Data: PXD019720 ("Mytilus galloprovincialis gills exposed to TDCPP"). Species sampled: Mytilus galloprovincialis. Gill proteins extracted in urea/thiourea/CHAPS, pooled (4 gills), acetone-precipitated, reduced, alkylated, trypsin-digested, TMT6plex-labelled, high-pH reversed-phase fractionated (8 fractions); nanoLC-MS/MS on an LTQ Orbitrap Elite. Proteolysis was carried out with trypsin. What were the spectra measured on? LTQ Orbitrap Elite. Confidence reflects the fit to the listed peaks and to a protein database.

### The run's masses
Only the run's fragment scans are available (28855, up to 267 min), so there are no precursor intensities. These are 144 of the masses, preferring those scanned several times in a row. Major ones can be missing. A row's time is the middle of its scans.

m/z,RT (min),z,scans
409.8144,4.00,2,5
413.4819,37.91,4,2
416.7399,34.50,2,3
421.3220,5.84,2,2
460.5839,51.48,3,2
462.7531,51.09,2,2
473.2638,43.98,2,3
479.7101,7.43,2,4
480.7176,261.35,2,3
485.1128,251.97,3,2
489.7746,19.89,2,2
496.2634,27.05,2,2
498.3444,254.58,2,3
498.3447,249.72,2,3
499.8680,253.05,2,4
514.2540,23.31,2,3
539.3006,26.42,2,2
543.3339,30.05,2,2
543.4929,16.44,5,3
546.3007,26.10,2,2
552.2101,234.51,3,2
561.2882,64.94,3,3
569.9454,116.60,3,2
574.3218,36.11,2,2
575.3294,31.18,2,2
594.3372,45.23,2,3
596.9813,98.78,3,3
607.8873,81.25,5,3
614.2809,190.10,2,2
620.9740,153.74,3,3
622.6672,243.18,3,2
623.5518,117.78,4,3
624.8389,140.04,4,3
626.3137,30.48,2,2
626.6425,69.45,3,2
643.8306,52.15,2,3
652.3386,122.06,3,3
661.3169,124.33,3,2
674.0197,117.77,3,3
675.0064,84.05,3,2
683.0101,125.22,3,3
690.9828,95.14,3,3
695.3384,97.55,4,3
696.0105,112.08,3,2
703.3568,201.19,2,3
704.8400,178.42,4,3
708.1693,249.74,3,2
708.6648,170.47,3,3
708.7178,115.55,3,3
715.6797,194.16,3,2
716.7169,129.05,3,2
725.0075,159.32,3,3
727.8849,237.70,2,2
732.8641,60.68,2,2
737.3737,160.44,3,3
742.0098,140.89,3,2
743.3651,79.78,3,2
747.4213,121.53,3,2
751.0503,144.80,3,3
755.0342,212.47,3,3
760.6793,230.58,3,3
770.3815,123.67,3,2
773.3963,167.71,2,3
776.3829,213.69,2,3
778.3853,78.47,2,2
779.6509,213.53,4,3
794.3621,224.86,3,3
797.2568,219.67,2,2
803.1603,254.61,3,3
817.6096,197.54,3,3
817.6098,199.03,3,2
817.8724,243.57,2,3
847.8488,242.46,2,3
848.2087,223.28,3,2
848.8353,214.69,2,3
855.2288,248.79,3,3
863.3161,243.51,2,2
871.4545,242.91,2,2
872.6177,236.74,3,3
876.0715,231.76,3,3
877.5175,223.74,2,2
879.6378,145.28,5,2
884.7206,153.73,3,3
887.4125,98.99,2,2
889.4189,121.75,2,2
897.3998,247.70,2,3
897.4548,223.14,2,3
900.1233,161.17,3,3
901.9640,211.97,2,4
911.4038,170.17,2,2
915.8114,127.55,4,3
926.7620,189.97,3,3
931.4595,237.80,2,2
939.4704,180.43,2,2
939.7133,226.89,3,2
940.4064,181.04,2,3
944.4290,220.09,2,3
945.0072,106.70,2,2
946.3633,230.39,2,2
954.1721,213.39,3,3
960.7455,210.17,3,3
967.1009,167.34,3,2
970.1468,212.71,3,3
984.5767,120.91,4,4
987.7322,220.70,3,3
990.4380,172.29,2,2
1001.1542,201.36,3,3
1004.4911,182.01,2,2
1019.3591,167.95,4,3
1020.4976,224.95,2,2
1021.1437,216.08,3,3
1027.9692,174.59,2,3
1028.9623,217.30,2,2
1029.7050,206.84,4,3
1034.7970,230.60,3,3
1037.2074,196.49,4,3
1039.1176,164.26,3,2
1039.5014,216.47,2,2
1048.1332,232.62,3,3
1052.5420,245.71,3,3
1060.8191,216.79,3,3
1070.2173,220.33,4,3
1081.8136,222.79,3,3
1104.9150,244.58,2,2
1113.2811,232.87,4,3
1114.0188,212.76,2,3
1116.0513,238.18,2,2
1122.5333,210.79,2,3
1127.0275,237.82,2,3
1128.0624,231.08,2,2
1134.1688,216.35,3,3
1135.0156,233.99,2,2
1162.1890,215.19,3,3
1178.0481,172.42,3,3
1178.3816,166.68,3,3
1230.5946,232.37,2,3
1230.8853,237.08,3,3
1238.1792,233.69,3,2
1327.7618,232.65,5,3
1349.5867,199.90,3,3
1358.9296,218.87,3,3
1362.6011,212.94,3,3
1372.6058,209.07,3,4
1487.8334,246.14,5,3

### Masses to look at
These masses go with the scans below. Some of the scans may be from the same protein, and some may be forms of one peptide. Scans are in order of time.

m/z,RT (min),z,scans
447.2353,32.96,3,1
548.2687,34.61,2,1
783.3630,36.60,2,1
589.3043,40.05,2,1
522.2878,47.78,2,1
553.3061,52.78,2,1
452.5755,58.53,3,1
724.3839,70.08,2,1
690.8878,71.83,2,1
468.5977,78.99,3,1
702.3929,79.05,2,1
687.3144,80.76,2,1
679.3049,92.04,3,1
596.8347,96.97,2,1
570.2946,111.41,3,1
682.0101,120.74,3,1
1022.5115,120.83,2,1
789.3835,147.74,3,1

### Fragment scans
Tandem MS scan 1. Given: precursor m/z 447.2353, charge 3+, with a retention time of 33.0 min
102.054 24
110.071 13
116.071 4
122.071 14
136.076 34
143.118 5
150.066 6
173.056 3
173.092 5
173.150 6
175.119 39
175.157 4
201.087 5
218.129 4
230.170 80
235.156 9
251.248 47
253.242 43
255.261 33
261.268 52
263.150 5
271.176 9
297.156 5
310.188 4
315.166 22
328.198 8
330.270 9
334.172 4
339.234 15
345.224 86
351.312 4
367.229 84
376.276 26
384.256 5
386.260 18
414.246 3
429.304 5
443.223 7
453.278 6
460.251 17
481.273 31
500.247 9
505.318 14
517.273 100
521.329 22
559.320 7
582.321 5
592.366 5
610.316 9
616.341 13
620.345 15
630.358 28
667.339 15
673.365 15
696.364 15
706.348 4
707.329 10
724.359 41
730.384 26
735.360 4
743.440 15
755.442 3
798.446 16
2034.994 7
Fragment annotation: y1+ 175.12, y3+ 345.22, y4+ 460.25, y5+ 517.27, y6+ 616.34, y7+ 673.37, y8+ 730.38, b1+ 367.23, b2+ 481.27, b3+ 610.32, b4+ 667.34, b4++ 334.17, b5+ 724.36, y2-NH3+ 271.18, y3-NH3+ 328.20, y4-NH3+ 443.22, y5-NH3+ 500.25, b5-H2O+ 706.35, b5-NH3+ 707.33, a1+ 339.23, a2+ 453.28, a3+ 582.32, a5+ 696.36, internal-GN(+0.98) 173.06, E immonium 102.05, H immonium 110.07, intact tag 230.17
Call: (+229.16)-HNEGGVGN(+0.98)GLR
ID confidence: very high, 99%
Source protein: Protein phosphatase 1B (MGAL_10B087211, A0A8B6FGQ8)

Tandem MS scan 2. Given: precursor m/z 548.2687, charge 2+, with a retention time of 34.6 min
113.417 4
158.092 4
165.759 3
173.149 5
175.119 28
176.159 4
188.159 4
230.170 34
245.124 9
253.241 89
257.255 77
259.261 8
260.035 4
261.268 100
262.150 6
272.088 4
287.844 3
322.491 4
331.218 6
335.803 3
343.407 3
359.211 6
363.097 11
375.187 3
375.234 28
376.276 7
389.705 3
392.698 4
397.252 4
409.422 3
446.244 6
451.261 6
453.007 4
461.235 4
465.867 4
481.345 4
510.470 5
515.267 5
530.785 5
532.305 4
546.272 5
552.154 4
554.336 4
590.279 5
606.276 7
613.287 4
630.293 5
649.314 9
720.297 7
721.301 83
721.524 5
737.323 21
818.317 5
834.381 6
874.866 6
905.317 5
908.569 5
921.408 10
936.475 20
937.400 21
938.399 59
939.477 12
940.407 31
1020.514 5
Fragment annotation: y1+ 175.12, y2+ 262.15, y3+ 375.23, y6+ 737.32, b1+ 359.21, b2+ 446.24, b3+ 606.28, b4+ 721.30, b5+ 834.38, b6+ 921.41, y1-NH3+ 158.09, y2-NH3+ 245.12, y6-NH3+ 720.30, a1+ 331.22, internal-SC(+57.02)D 363.10, intact tag 230.17
Call: (+229.16)-ESC(+57.02)DISR
ID confidence: very high, 99%
Source protein: NADP-dependent oxidoreductase domain-containing protein (MGAL_10B014845, A0A8B6GIM7)

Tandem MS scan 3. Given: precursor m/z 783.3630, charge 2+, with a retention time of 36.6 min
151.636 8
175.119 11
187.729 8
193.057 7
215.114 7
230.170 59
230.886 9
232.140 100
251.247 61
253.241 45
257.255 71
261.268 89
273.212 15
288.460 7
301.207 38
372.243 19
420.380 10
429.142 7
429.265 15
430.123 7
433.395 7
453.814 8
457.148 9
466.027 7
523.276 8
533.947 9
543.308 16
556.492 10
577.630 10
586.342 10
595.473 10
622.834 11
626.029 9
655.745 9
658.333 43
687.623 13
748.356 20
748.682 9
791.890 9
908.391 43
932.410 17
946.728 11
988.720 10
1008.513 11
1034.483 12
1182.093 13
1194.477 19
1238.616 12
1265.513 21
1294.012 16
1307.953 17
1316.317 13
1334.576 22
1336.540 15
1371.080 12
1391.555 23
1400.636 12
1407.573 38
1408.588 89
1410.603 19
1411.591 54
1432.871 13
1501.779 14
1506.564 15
Fragment annotation: y1+ 175.12, y2+ 232.14, y8+ 748.36, y9+ 908.39, y12+ 1194.48, y13+ 1265.51, b1+ 301.21, b2+ 372.24, b3+ 429.27, b4+ 543.31, b5+ 658.33, b8+ 932.41, b12+ 1334.58, y2-NH3+ 215.11, a1+ 273.21, intact tag 230.17
Call: (+229.16)-AAGNDC(+57.02)GGTSVDGR
ID confidence: very high, 99%
Source protein: Heat shock 70 kDa protein 12A (MGAL_10B039141, A0A8B6FMN8)

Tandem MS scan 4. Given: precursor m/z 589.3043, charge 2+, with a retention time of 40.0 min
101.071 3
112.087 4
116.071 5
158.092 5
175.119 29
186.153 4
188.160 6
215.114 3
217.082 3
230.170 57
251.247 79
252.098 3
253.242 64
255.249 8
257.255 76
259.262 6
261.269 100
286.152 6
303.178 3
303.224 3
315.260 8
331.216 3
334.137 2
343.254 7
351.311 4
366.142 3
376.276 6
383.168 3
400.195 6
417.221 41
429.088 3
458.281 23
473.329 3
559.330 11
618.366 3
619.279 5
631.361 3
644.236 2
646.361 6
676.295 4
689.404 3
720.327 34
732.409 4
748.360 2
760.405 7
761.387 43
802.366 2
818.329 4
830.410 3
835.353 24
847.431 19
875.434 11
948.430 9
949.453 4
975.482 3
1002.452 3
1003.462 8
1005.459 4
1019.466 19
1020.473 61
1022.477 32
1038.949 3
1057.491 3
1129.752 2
Fragment annotation: y1+ 175.12, y2+ 303.18, y3+ 417.22, y5+ 619.28, y6+ 720.33, y7+ 835.35, b1+ 343.25, b2+ 458.28, b3+ 559.33, b4+ 646.36, b5+ 761.39, b6+ 875.43, y1-NH3+ 158.09, y2-NH3+ 286.15, y3-NH3+ 400.20, y7-NH3+ 818.33, a1+ 315.26, a4+ 618.37, a6+ 847.43, Q immonium 101.07, R-NH3 immonium 112.09, intact tag 230.17
Call: (+229.16)-IDTSDNQR
ID confidence: very high, 99%
Source protein: N-terminal methionine N(alpha)-acetyltransferase NatE (MGAL_10B062498, A0A8B6BVD3)

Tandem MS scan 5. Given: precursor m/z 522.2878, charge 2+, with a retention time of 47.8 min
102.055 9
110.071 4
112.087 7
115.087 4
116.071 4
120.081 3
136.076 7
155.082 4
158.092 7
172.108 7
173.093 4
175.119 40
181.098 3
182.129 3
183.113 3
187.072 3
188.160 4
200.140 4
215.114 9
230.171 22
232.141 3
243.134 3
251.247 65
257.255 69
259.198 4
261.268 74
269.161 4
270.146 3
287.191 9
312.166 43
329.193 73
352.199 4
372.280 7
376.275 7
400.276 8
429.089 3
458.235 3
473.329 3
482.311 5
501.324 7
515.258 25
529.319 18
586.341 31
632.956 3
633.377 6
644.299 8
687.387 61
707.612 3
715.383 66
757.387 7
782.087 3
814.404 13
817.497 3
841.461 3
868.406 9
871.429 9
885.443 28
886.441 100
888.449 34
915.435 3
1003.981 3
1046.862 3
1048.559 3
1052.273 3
Fragment annotation: y1+ 175.12, y2+ 232.14, y3+ 329.19, y4+ 458.24, y5+ 515.26, y6+ 644.30, y7+ 757.39, b1+ 287.19, b2+ 400.28, b3+ 529.32, b4+ 586.34, b5+ 715.38, y1-NH3+ 158.09, y2-NH3+ 215.11, y3-NH3+ 312.17, a1+ 259.20, a2+ 372.28, a3+ 501.32, a5+ 687.39, E immonium 102.06, R-NH3 immonium 112.09, intact tag 230.17
Call: (+229.16)-GLEGEPGR
ID confidence: very high, 99%
Source protein: Collagen, type IV, alpha (MGAL_10B042321, A0A8B6CLB1)

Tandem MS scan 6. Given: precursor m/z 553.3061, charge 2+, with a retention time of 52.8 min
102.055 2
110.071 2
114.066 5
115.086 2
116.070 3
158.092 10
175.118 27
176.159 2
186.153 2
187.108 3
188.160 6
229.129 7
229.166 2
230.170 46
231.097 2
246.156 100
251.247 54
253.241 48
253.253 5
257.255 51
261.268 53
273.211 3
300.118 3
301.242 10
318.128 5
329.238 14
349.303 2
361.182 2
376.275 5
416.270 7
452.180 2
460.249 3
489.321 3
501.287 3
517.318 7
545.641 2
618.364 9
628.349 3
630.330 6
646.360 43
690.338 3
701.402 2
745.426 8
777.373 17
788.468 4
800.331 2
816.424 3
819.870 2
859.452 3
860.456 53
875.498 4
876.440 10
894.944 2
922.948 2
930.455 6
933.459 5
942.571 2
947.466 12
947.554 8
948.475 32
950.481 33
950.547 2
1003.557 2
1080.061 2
Fragment annotation: y1+ 175.12, y2+ 246.16, y3+ 361.18, y4+ 460.25, y6+ 690.34, y7+ 777.37, b1+ 329.24, b2+ 416.27, b3+ 517.32, b4+ 646.36, b5+ 745.43, b6+ 860.46, y1-NH3+ 158.09, y2-NH3+ 229.13, b4-H2O+ 628.35, a1+ 301.24, a3+ 489.32, a4+ 618.36, internal-TE 231.10, internal-STE-H2O 300.12, internal-STE 318.13, E immonium 102.06, intact tag 230.17
Call: (+229.16)-VSTEVDAR
ID confidence: very high, 99%
Source protein: Transaldolase (MGAL_10B014335, A0A8B6FQW6)

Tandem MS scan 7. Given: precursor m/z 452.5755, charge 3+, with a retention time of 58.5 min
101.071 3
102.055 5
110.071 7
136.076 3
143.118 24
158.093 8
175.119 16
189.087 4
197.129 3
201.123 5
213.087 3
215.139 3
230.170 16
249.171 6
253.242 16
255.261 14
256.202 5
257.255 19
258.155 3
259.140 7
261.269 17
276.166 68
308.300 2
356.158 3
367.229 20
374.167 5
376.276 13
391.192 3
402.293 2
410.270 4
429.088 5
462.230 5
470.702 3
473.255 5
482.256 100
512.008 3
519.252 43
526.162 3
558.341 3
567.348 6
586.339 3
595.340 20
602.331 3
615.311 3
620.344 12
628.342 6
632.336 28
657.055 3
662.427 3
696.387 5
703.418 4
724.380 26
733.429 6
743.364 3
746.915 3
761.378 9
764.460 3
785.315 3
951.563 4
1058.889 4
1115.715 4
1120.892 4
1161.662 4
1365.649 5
Fragment annotation: y1+ 175.12, y2+ 276.17, y3+ 391.19, y4+ 462.23, y5+ 519.25, y6+ 632.34, y7+ 761.38, b1+ 367.23, b2+ 482.26, b3+ 595.34, b4+ 724.38, y1-NH3+ 158.09, y2-H2O+ 258.16, y2-NH3+ 259.14, y3-NH3+ 374.17, y6-NH3+ 615.31, y7-H2O+ 743.36, a3+ 567.35, a4+ 696.39, E immonium 102.06, H immonium 110.07, intact tag 230.17
Call: (+229.16)-HDIEIGADTR
ID confidence: very high, 99%
Source protein: Myosin VII (MGAL_10B076755, A0A8B6H951)

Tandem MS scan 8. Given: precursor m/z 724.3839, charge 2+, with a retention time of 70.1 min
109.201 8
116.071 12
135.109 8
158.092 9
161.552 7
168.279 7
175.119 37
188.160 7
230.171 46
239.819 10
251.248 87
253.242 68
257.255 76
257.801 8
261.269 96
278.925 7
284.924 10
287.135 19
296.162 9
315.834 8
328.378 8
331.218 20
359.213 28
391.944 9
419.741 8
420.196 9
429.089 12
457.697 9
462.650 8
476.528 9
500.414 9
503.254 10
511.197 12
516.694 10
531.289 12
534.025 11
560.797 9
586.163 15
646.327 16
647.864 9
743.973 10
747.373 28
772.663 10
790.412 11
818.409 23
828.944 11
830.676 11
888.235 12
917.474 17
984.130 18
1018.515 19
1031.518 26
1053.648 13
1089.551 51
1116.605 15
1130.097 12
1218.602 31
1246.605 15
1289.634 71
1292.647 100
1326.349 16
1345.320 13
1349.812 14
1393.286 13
Fragment annotation: y1+ 175.12, y5+ 531.29, y10+ 1018.52, y11+ 1089.55, b1+ 359.21, b4+ 646.33, b5+ 747.37, b6+ 818.41, b7+ 917.47, b9+ 1031.52, y1-NH3+ 158.09, y2-NH3+ 287.14, a1+ 331.22, a6+ 790.41, intact tag 230.17
Call: (+229.16)-EASETAVGGIER
ID confidence: very high, 99%
Source protein: SUMO-activating enzyme subunit (MGAL_10B038959, A0A8B6ET84)

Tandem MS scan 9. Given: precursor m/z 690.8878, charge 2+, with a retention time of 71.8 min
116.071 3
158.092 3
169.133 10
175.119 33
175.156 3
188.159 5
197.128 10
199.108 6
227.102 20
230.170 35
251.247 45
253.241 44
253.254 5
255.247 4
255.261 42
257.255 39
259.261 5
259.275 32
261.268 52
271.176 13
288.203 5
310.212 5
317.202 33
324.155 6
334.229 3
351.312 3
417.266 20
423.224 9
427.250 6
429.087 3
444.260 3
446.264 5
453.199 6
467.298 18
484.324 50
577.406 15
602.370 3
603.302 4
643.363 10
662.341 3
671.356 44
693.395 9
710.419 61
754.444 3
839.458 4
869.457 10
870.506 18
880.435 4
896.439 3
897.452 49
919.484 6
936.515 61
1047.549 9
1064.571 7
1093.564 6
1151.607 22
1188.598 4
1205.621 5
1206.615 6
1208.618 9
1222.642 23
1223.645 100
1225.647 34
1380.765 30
Fragment annotation: y1+ 175.12, y2+ 288.20, y4+ 484.32, y6+ 710.42, y7+ 839.46, y8+ 936.52, y9+ 1064.57, b1+ 317.20, b4+ 671.36, b6+ 897.45, b8+ 1093.56, y1-NH3+ 158.09, y2-NH3+ 271.18, y4-NH3+ 467.30, y6-NH3+ 693.40, y8-NH3+ 919.48, y9-NH3+ 1047.55, b2-H2O+ 427.25, a2+ 417.27, a4+ 643.36, a6+ 869.46, parent+ 1380.77, internal-PVI 310.21, internal-PEP 324.16, internal-PEPV 423.22, internal-PEPE 453.20, intact tag 230.17
Call: (+229.16)-SQPEPEPVIR
ID confidence: very high, 99%
Source protein: TOM1-like protein 2 (MGAL_10B092367A, A0A8B6GRI0)

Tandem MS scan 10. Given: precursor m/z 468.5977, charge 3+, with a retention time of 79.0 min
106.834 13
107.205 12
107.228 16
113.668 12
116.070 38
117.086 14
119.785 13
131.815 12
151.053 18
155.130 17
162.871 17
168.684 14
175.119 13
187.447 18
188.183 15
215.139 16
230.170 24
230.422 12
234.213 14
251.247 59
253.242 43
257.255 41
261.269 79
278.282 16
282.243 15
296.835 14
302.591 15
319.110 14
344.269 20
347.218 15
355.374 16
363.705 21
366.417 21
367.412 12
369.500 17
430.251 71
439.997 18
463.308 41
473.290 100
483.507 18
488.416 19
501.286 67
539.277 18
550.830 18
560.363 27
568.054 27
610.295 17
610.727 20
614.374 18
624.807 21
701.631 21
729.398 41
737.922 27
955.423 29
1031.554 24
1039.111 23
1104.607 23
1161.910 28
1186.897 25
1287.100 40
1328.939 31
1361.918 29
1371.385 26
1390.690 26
Fragment annotation: y2+ 463.31, y3+ 560.36, b2+ 430.25, b3+ 501.29, b4+ 614.37, b5+ 729.40, a3+ 473.29, intact tag 230.17
Call: (+229.16)-EAALDDPSK(+229.16)
ID confidence: very high, 98%
Source protein: Uncharacterized protein (MGAL_10B016630, A0A8B6BFP3)

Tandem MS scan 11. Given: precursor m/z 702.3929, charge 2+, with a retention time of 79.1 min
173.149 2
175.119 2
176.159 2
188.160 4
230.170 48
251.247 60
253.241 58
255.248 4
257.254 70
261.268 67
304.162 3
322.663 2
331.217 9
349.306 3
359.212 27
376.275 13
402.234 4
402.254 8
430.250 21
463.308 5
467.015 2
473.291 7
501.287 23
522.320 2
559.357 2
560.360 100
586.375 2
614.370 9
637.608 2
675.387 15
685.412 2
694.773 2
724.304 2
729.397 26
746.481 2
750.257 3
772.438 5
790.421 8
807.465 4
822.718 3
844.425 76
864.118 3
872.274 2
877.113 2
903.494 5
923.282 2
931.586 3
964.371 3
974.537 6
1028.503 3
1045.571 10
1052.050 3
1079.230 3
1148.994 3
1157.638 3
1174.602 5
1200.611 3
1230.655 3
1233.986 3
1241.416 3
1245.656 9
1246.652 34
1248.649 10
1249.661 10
Same neutral mass as scan 10, at another charge and at about the same time. Shared peaks include scan 10's b2+, b3+, b4+, b5+, y2+ and y3+.
Fragment annotation: y1+ 376.28, y2+ 463.31, y3+ 560.36, y4+ 675.39, y5+ 790.42, y6+ 903.49, y7+ 974.54, y8+ 1045.57, b1+ 359.21, b2+ 430.25, b3+ 501.29, b4+ 614.37, b5+ 729.40, b6+ 844.43, b8+ 1028.50, a1+ 331.22, a2+ 402.25, a3+ 473.29, a4+ 586.38, intact tag 230.17
Call: (+229.16)-EAALDDPSK(+229.16)
ID confidence: very high, 99%
Source protein: Uncharacterized protein (MGAL_10B016630, A0A8B6BFP3)

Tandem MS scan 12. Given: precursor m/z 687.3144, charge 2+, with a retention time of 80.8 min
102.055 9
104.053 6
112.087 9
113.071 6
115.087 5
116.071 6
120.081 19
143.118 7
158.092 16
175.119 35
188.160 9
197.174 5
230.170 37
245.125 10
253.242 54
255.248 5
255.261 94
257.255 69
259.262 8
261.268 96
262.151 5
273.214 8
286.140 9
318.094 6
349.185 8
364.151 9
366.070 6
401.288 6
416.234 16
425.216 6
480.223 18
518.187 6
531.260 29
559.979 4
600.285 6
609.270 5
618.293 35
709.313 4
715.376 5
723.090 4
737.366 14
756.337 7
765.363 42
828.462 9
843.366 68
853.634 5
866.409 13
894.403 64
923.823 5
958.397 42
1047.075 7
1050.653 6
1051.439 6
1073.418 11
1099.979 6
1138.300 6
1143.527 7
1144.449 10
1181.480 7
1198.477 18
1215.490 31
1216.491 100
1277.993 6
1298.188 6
Fragment annotation: y1+ 175.12, y2+ 262.15, y3+ 349.19, y4+ 480.22, y5+ 609.27, y6+ 756.34, y7+ 843.37, y8+ 958.40, y9+ 1073.42, b2+ 416.23, b3+ 531.26, b4+ 618.29, b5+ 765.36, b6+ 894.40, y1-NH3+ 158.09, y2-NH3+ 245.13, b4-H2O+ 600.29, a1+ 273.21, a5+ 737.37, a6+ 866.41, internal-DDS 318.09, internal-SFE 364.15, E immonium 102.06, M immonium 104.05, R-NH3 immonium 112.09, F immonium 120.08, intact tag 230.17
Call: (+229.16)-ADDSFEMSSR
ID confidence: very high, 99%
Source protein: SHSP domain-containing protein (MGAL_10B047639, A0A8B6BF70)

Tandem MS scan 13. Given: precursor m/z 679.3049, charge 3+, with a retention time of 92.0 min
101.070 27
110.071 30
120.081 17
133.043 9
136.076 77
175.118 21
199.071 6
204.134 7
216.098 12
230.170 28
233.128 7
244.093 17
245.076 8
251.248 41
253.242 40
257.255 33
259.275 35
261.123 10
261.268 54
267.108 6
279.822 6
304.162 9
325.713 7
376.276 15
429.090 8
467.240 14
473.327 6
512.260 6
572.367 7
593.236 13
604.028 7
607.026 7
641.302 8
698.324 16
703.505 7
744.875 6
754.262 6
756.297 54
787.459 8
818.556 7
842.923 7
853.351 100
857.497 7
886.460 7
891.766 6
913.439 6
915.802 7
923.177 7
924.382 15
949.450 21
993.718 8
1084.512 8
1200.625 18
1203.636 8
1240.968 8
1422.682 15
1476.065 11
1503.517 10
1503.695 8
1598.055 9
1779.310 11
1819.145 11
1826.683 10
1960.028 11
Fragment annotation: y1+ 175.12, y2+ 304.16, y4+ 593.24, y5+ 756.30, y6+ 853.35, y7+ 924.38, b4+ 512.26, b5+ 641.30, b6+ 698.32, b9+ 949.45, H immonium 110.07, F immonium 120.08, C(cam) immonium 133.04, Y immonium 136.08
Call: NFIHEGPPGYAPYC(+57.02)EER
ID confidence: very high, 99%
Source protein: Myosin VII (MGAL_10B076755, A0A8B6H951)

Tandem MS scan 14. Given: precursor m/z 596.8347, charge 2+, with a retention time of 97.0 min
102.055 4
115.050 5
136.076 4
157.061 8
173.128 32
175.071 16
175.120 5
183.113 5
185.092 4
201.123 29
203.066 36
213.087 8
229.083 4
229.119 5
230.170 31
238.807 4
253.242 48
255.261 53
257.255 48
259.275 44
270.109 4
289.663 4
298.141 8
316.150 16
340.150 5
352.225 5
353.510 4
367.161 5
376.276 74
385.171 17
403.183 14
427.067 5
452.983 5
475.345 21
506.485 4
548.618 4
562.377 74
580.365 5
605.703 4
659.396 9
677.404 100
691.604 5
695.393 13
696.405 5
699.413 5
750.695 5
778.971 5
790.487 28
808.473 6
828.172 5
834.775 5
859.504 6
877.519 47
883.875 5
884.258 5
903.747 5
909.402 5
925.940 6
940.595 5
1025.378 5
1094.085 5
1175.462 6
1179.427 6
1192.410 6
Fragment annotation: y1+ 376.28, y2+ 475.35, y3+ 562.38, y4+ 677.40, y5+ 790.49, y6+ 877.52, b2+ 203.07, b3+ 316.15, b4+ 403.18, y4-H2O+ 659.40, y6-H2O+ 859.50, b3-H2O+ 298.14, b4-H2O+ 385.17, a2+ 175.07, internal-IS-CO 173.13, internal-IS-H2O 183.11, internal-IS 201.12, internal-DI 229.12, intact tag 230.17
Call: SDISLDSVK(+229.16)
ID confidence: very high, 99%
Source protein: Metalloendopeptidase (MGAL_10B067281, A0A8B6BG18)

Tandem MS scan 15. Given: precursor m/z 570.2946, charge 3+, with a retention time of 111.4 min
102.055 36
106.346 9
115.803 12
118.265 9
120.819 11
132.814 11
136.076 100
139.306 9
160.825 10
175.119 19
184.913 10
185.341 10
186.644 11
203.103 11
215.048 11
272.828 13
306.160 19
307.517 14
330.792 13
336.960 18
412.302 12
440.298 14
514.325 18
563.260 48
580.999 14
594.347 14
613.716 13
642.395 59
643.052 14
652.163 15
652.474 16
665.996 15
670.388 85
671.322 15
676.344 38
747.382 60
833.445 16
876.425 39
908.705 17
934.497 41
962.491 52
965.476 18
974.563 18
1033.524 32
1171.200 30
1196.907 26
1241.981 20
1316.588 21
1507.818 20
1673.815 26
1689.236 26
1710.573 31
Fragment annotation: y1+ 175.12, y2+ 306.16, y4+ 563.26, y5+ 676.34, y6+ 747.38, y7+ 876.43, b4+ 440.30, b6+ 670.39, b7+ 833.45, b8+ 962.49, b9+ 1033.52, a4+ 412.30, a6+ 642.40, a8+ 934.50, E immonium 102.06, Y immonium 136.08
Call: RLGLTEYEAIQEMR
ID confidence: very high, 99%
Source protein: Creatine kinase (MGAL_10B039074, A0A8B6G3F1)

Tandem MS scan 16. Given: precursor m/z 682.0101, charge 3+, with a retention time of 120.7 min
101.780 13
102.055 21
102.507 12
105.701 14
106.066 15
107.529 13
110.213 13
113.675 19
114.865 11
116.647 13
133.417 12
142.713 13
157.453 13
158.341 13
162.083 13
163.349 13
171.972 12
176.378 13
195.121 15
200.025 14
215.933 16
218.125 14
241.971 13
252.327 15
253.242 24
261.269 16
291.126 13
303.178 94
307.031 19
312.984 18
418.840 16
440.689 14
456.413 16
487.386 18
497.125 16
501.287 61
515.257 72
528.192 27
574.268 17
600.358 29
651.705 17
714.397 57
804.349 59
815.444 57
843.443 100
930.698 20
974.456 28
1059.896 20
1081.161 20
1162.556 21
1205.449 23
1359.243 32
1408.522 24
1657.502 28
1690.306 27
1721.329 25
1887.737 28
Fragment annotation: y2+ 303.18, y4+ 515.26, y7+ 804.35, y9+ 974.46, b3+ 501.29, b4+ 600.36, b5+ 714.40, b6+ 843.44, a6+ 815.44, E immonium 102.06
Call: (+229.16)-GVDVNELNGISSDPDQR
ID confidence: very high, 99%
Source protein: VWFA domain-containing protein (MGAL_10B052808, A0A8B6CB10)

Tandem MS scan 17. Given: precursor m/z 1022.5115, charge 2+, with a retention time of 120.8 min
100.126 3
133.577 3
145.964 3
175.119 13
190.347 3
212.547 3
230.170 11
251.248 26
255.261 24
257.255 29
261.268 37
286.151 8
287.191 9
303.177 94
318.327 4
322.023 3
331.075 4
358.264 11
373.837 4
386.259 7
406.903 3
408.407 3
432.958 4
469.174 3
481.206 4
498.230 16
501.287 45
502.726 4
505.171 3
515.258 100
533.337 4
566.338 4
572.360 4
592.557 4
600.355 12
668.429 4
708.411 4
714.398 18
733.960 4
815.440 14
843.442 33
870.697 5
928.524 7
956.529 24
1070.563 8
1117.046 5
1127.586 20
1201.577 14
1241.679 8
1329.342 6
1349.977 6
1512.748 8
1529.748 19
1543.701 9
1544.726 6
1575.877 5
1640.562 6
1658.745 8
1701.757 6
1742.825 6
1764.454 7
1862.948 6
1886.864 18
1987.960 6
The same neutral mass as scan 16, in a different charge state and at about the same time. The peaks in common include scan 16's b3+, b4+, b5+, b6+, y2+ and y4+.
Fragment annotation: y1+ 175.12, y2+ 303.18, y4+ 515.26, y11+ 1201.58, y15+ 1658.75, b1+ 287.19, b2+ 386.26, b3+ 501.29, b4+ 600.36, b5+ 714.40, b6+ 843.44, b7+ 956.53, b8+ 1070.56, b9+ 1127.59, b13+ 1529.75, y2-NH3+ 286.15, y4-NH3+ 498.23, b13-NH3+ 1512.75, a2+ 358.26, a4+ 572.36, a6+ 815.44, a7+ 928.52, intact tag 230.17
Call: (+229.16)-GVDVNELNGISSDPDQR
ID confidence: very high, 99%
Source protein: VWFA domain-containing protein (MGAL_10B052808, A0A8B6CB10)

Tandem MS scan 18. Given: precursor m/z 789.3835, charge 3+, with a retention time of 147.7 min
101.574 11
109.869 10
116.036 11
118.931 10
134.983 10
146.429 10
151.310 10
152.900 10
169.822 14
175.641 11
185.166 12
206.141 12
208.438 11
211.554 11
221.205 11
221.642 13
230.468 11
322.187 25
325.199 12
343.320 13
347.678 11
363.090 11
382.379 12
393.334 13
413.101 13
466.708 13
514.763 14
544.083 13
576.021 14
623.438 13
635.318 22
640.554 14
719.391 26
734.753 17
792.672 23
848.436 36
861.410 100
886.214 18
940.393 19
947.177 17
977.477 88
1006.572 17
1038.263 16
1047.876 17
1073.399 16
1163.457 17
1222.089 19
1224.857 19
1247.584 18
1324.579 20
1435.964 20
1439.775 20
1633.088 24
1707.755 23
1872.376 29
Fragment annotation: y2+ 322.19, y5+ 635.32, y7+ 861.41, b4+ 719.39, b5+ 848.44, b6+ 977.48
Call: (+229.16)-EVFNEELEASQPEPTDFR
ID confidence: high, 90%
Source protein: Sperm-associated antigen 8 (MGAL_10B089814, A0A8B6HUQ2)

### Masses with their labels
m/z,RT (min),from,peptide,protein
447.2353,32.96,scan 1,(+229.16)-HNEGGVGN(+0.98)GLR,Protein phosphatase 1B (A0A8B6FGQ8)
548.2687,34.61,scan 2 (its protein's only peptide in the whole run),(+229.16)-ESC(+57.02)DISR,NADP-dependent oxidoreductase domain-containing protein (A0A8B6GIM7) (rests on one peptide)
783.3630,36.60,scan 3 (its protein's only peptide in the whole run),(+229.16)-AAGNDC(+57.02)GGTSVDGR,Heat shock 70 kDa protein 12A (A0A8B6FMN8) (rests on one peptide)
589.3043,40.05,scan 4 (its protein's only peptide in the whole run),(+229.16)-IDTSDNQR,N-terminal methionine N(alpha)-acetyltransferase NatE (A0A8B6BVD3) (rests on one peptide)
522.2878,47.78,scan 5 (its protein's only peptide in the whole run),(+229.16)-GLEGEPGR,"Collagen, type IV, alpha (A0A8B6CLB1) (rests on one peptide)"
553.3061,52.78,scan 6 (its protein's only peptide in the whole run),(+229.16)-VSTEVDAR,Transaldolase (A0A8B6FQW6) (rests on one peptide)
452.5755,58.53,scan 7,(+229.16)-HDIEIGADTR,Myosin VII (A0A8B6H951)
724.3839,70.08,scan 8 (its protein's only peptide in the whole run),(+229.16)-EASETAVGGIER,SUMO-activating enzyme subunit (A0A8B6ET84) (rests on one peptide)
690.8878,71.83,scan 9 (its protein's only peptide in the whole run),(+229.16)-SQPEPEPVIR,TOM1-like protein 2 (A0A8B6GRI0) (rests on one peptide)
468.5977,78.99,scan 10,(+229.16)-EAALDDPSK(+229.16),Uncharacterized protein (A0A8B6BFP3)
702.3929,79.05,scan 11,(+229.16)-EAALDDPSK(+229.16),Uncharacterized protein (A0A8B6BFP3)
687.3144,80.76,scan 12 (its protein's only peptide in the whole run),(+229.16)-ADDSFEMSSR,SHSP domain-containing protein (A0A8B6BF70) (rests on one peptide)
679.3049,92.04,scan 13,NFIHEGPPGYAPYC(+57.02)EER,Myosin VII (A0A8B6H951)
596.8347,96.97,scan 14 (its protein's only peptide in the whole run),SDISLDSVK(+229.16),Metalloendopeptidase (A0A8B6BG18) (rests on one peptide)
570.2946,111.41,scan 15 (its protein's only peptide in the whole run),RLGLTEYEAIQEMR,Creatine kinase (A0A8B6G3F1) (rests on one peptide)
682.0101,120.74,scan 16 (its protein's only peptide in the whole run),(+229.16)-GVDVNELNGISSDPDQR,VWFA domain-containing protein (A0A8B6CB10) (rests on one peptide)
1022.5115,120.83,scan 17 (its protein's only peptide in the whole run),(+229.16)-GVDVNELNGISSDPDQR,VWFA domain-containing protein (A0A8B6CB10) (rests on one peptide)
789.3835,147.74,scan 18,(+229.16)-EVFNEELEASQPEPTDFR,Sperm-associated antigen 8 (A0A8B6HUQ2)

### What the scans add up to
- Scans 7 and 13: 2 peptides of Myosin VII (MGAL_10B076755, A0A8B6H951). These scans cover residues 600-609 and 1222-1238 of its 2182 residues.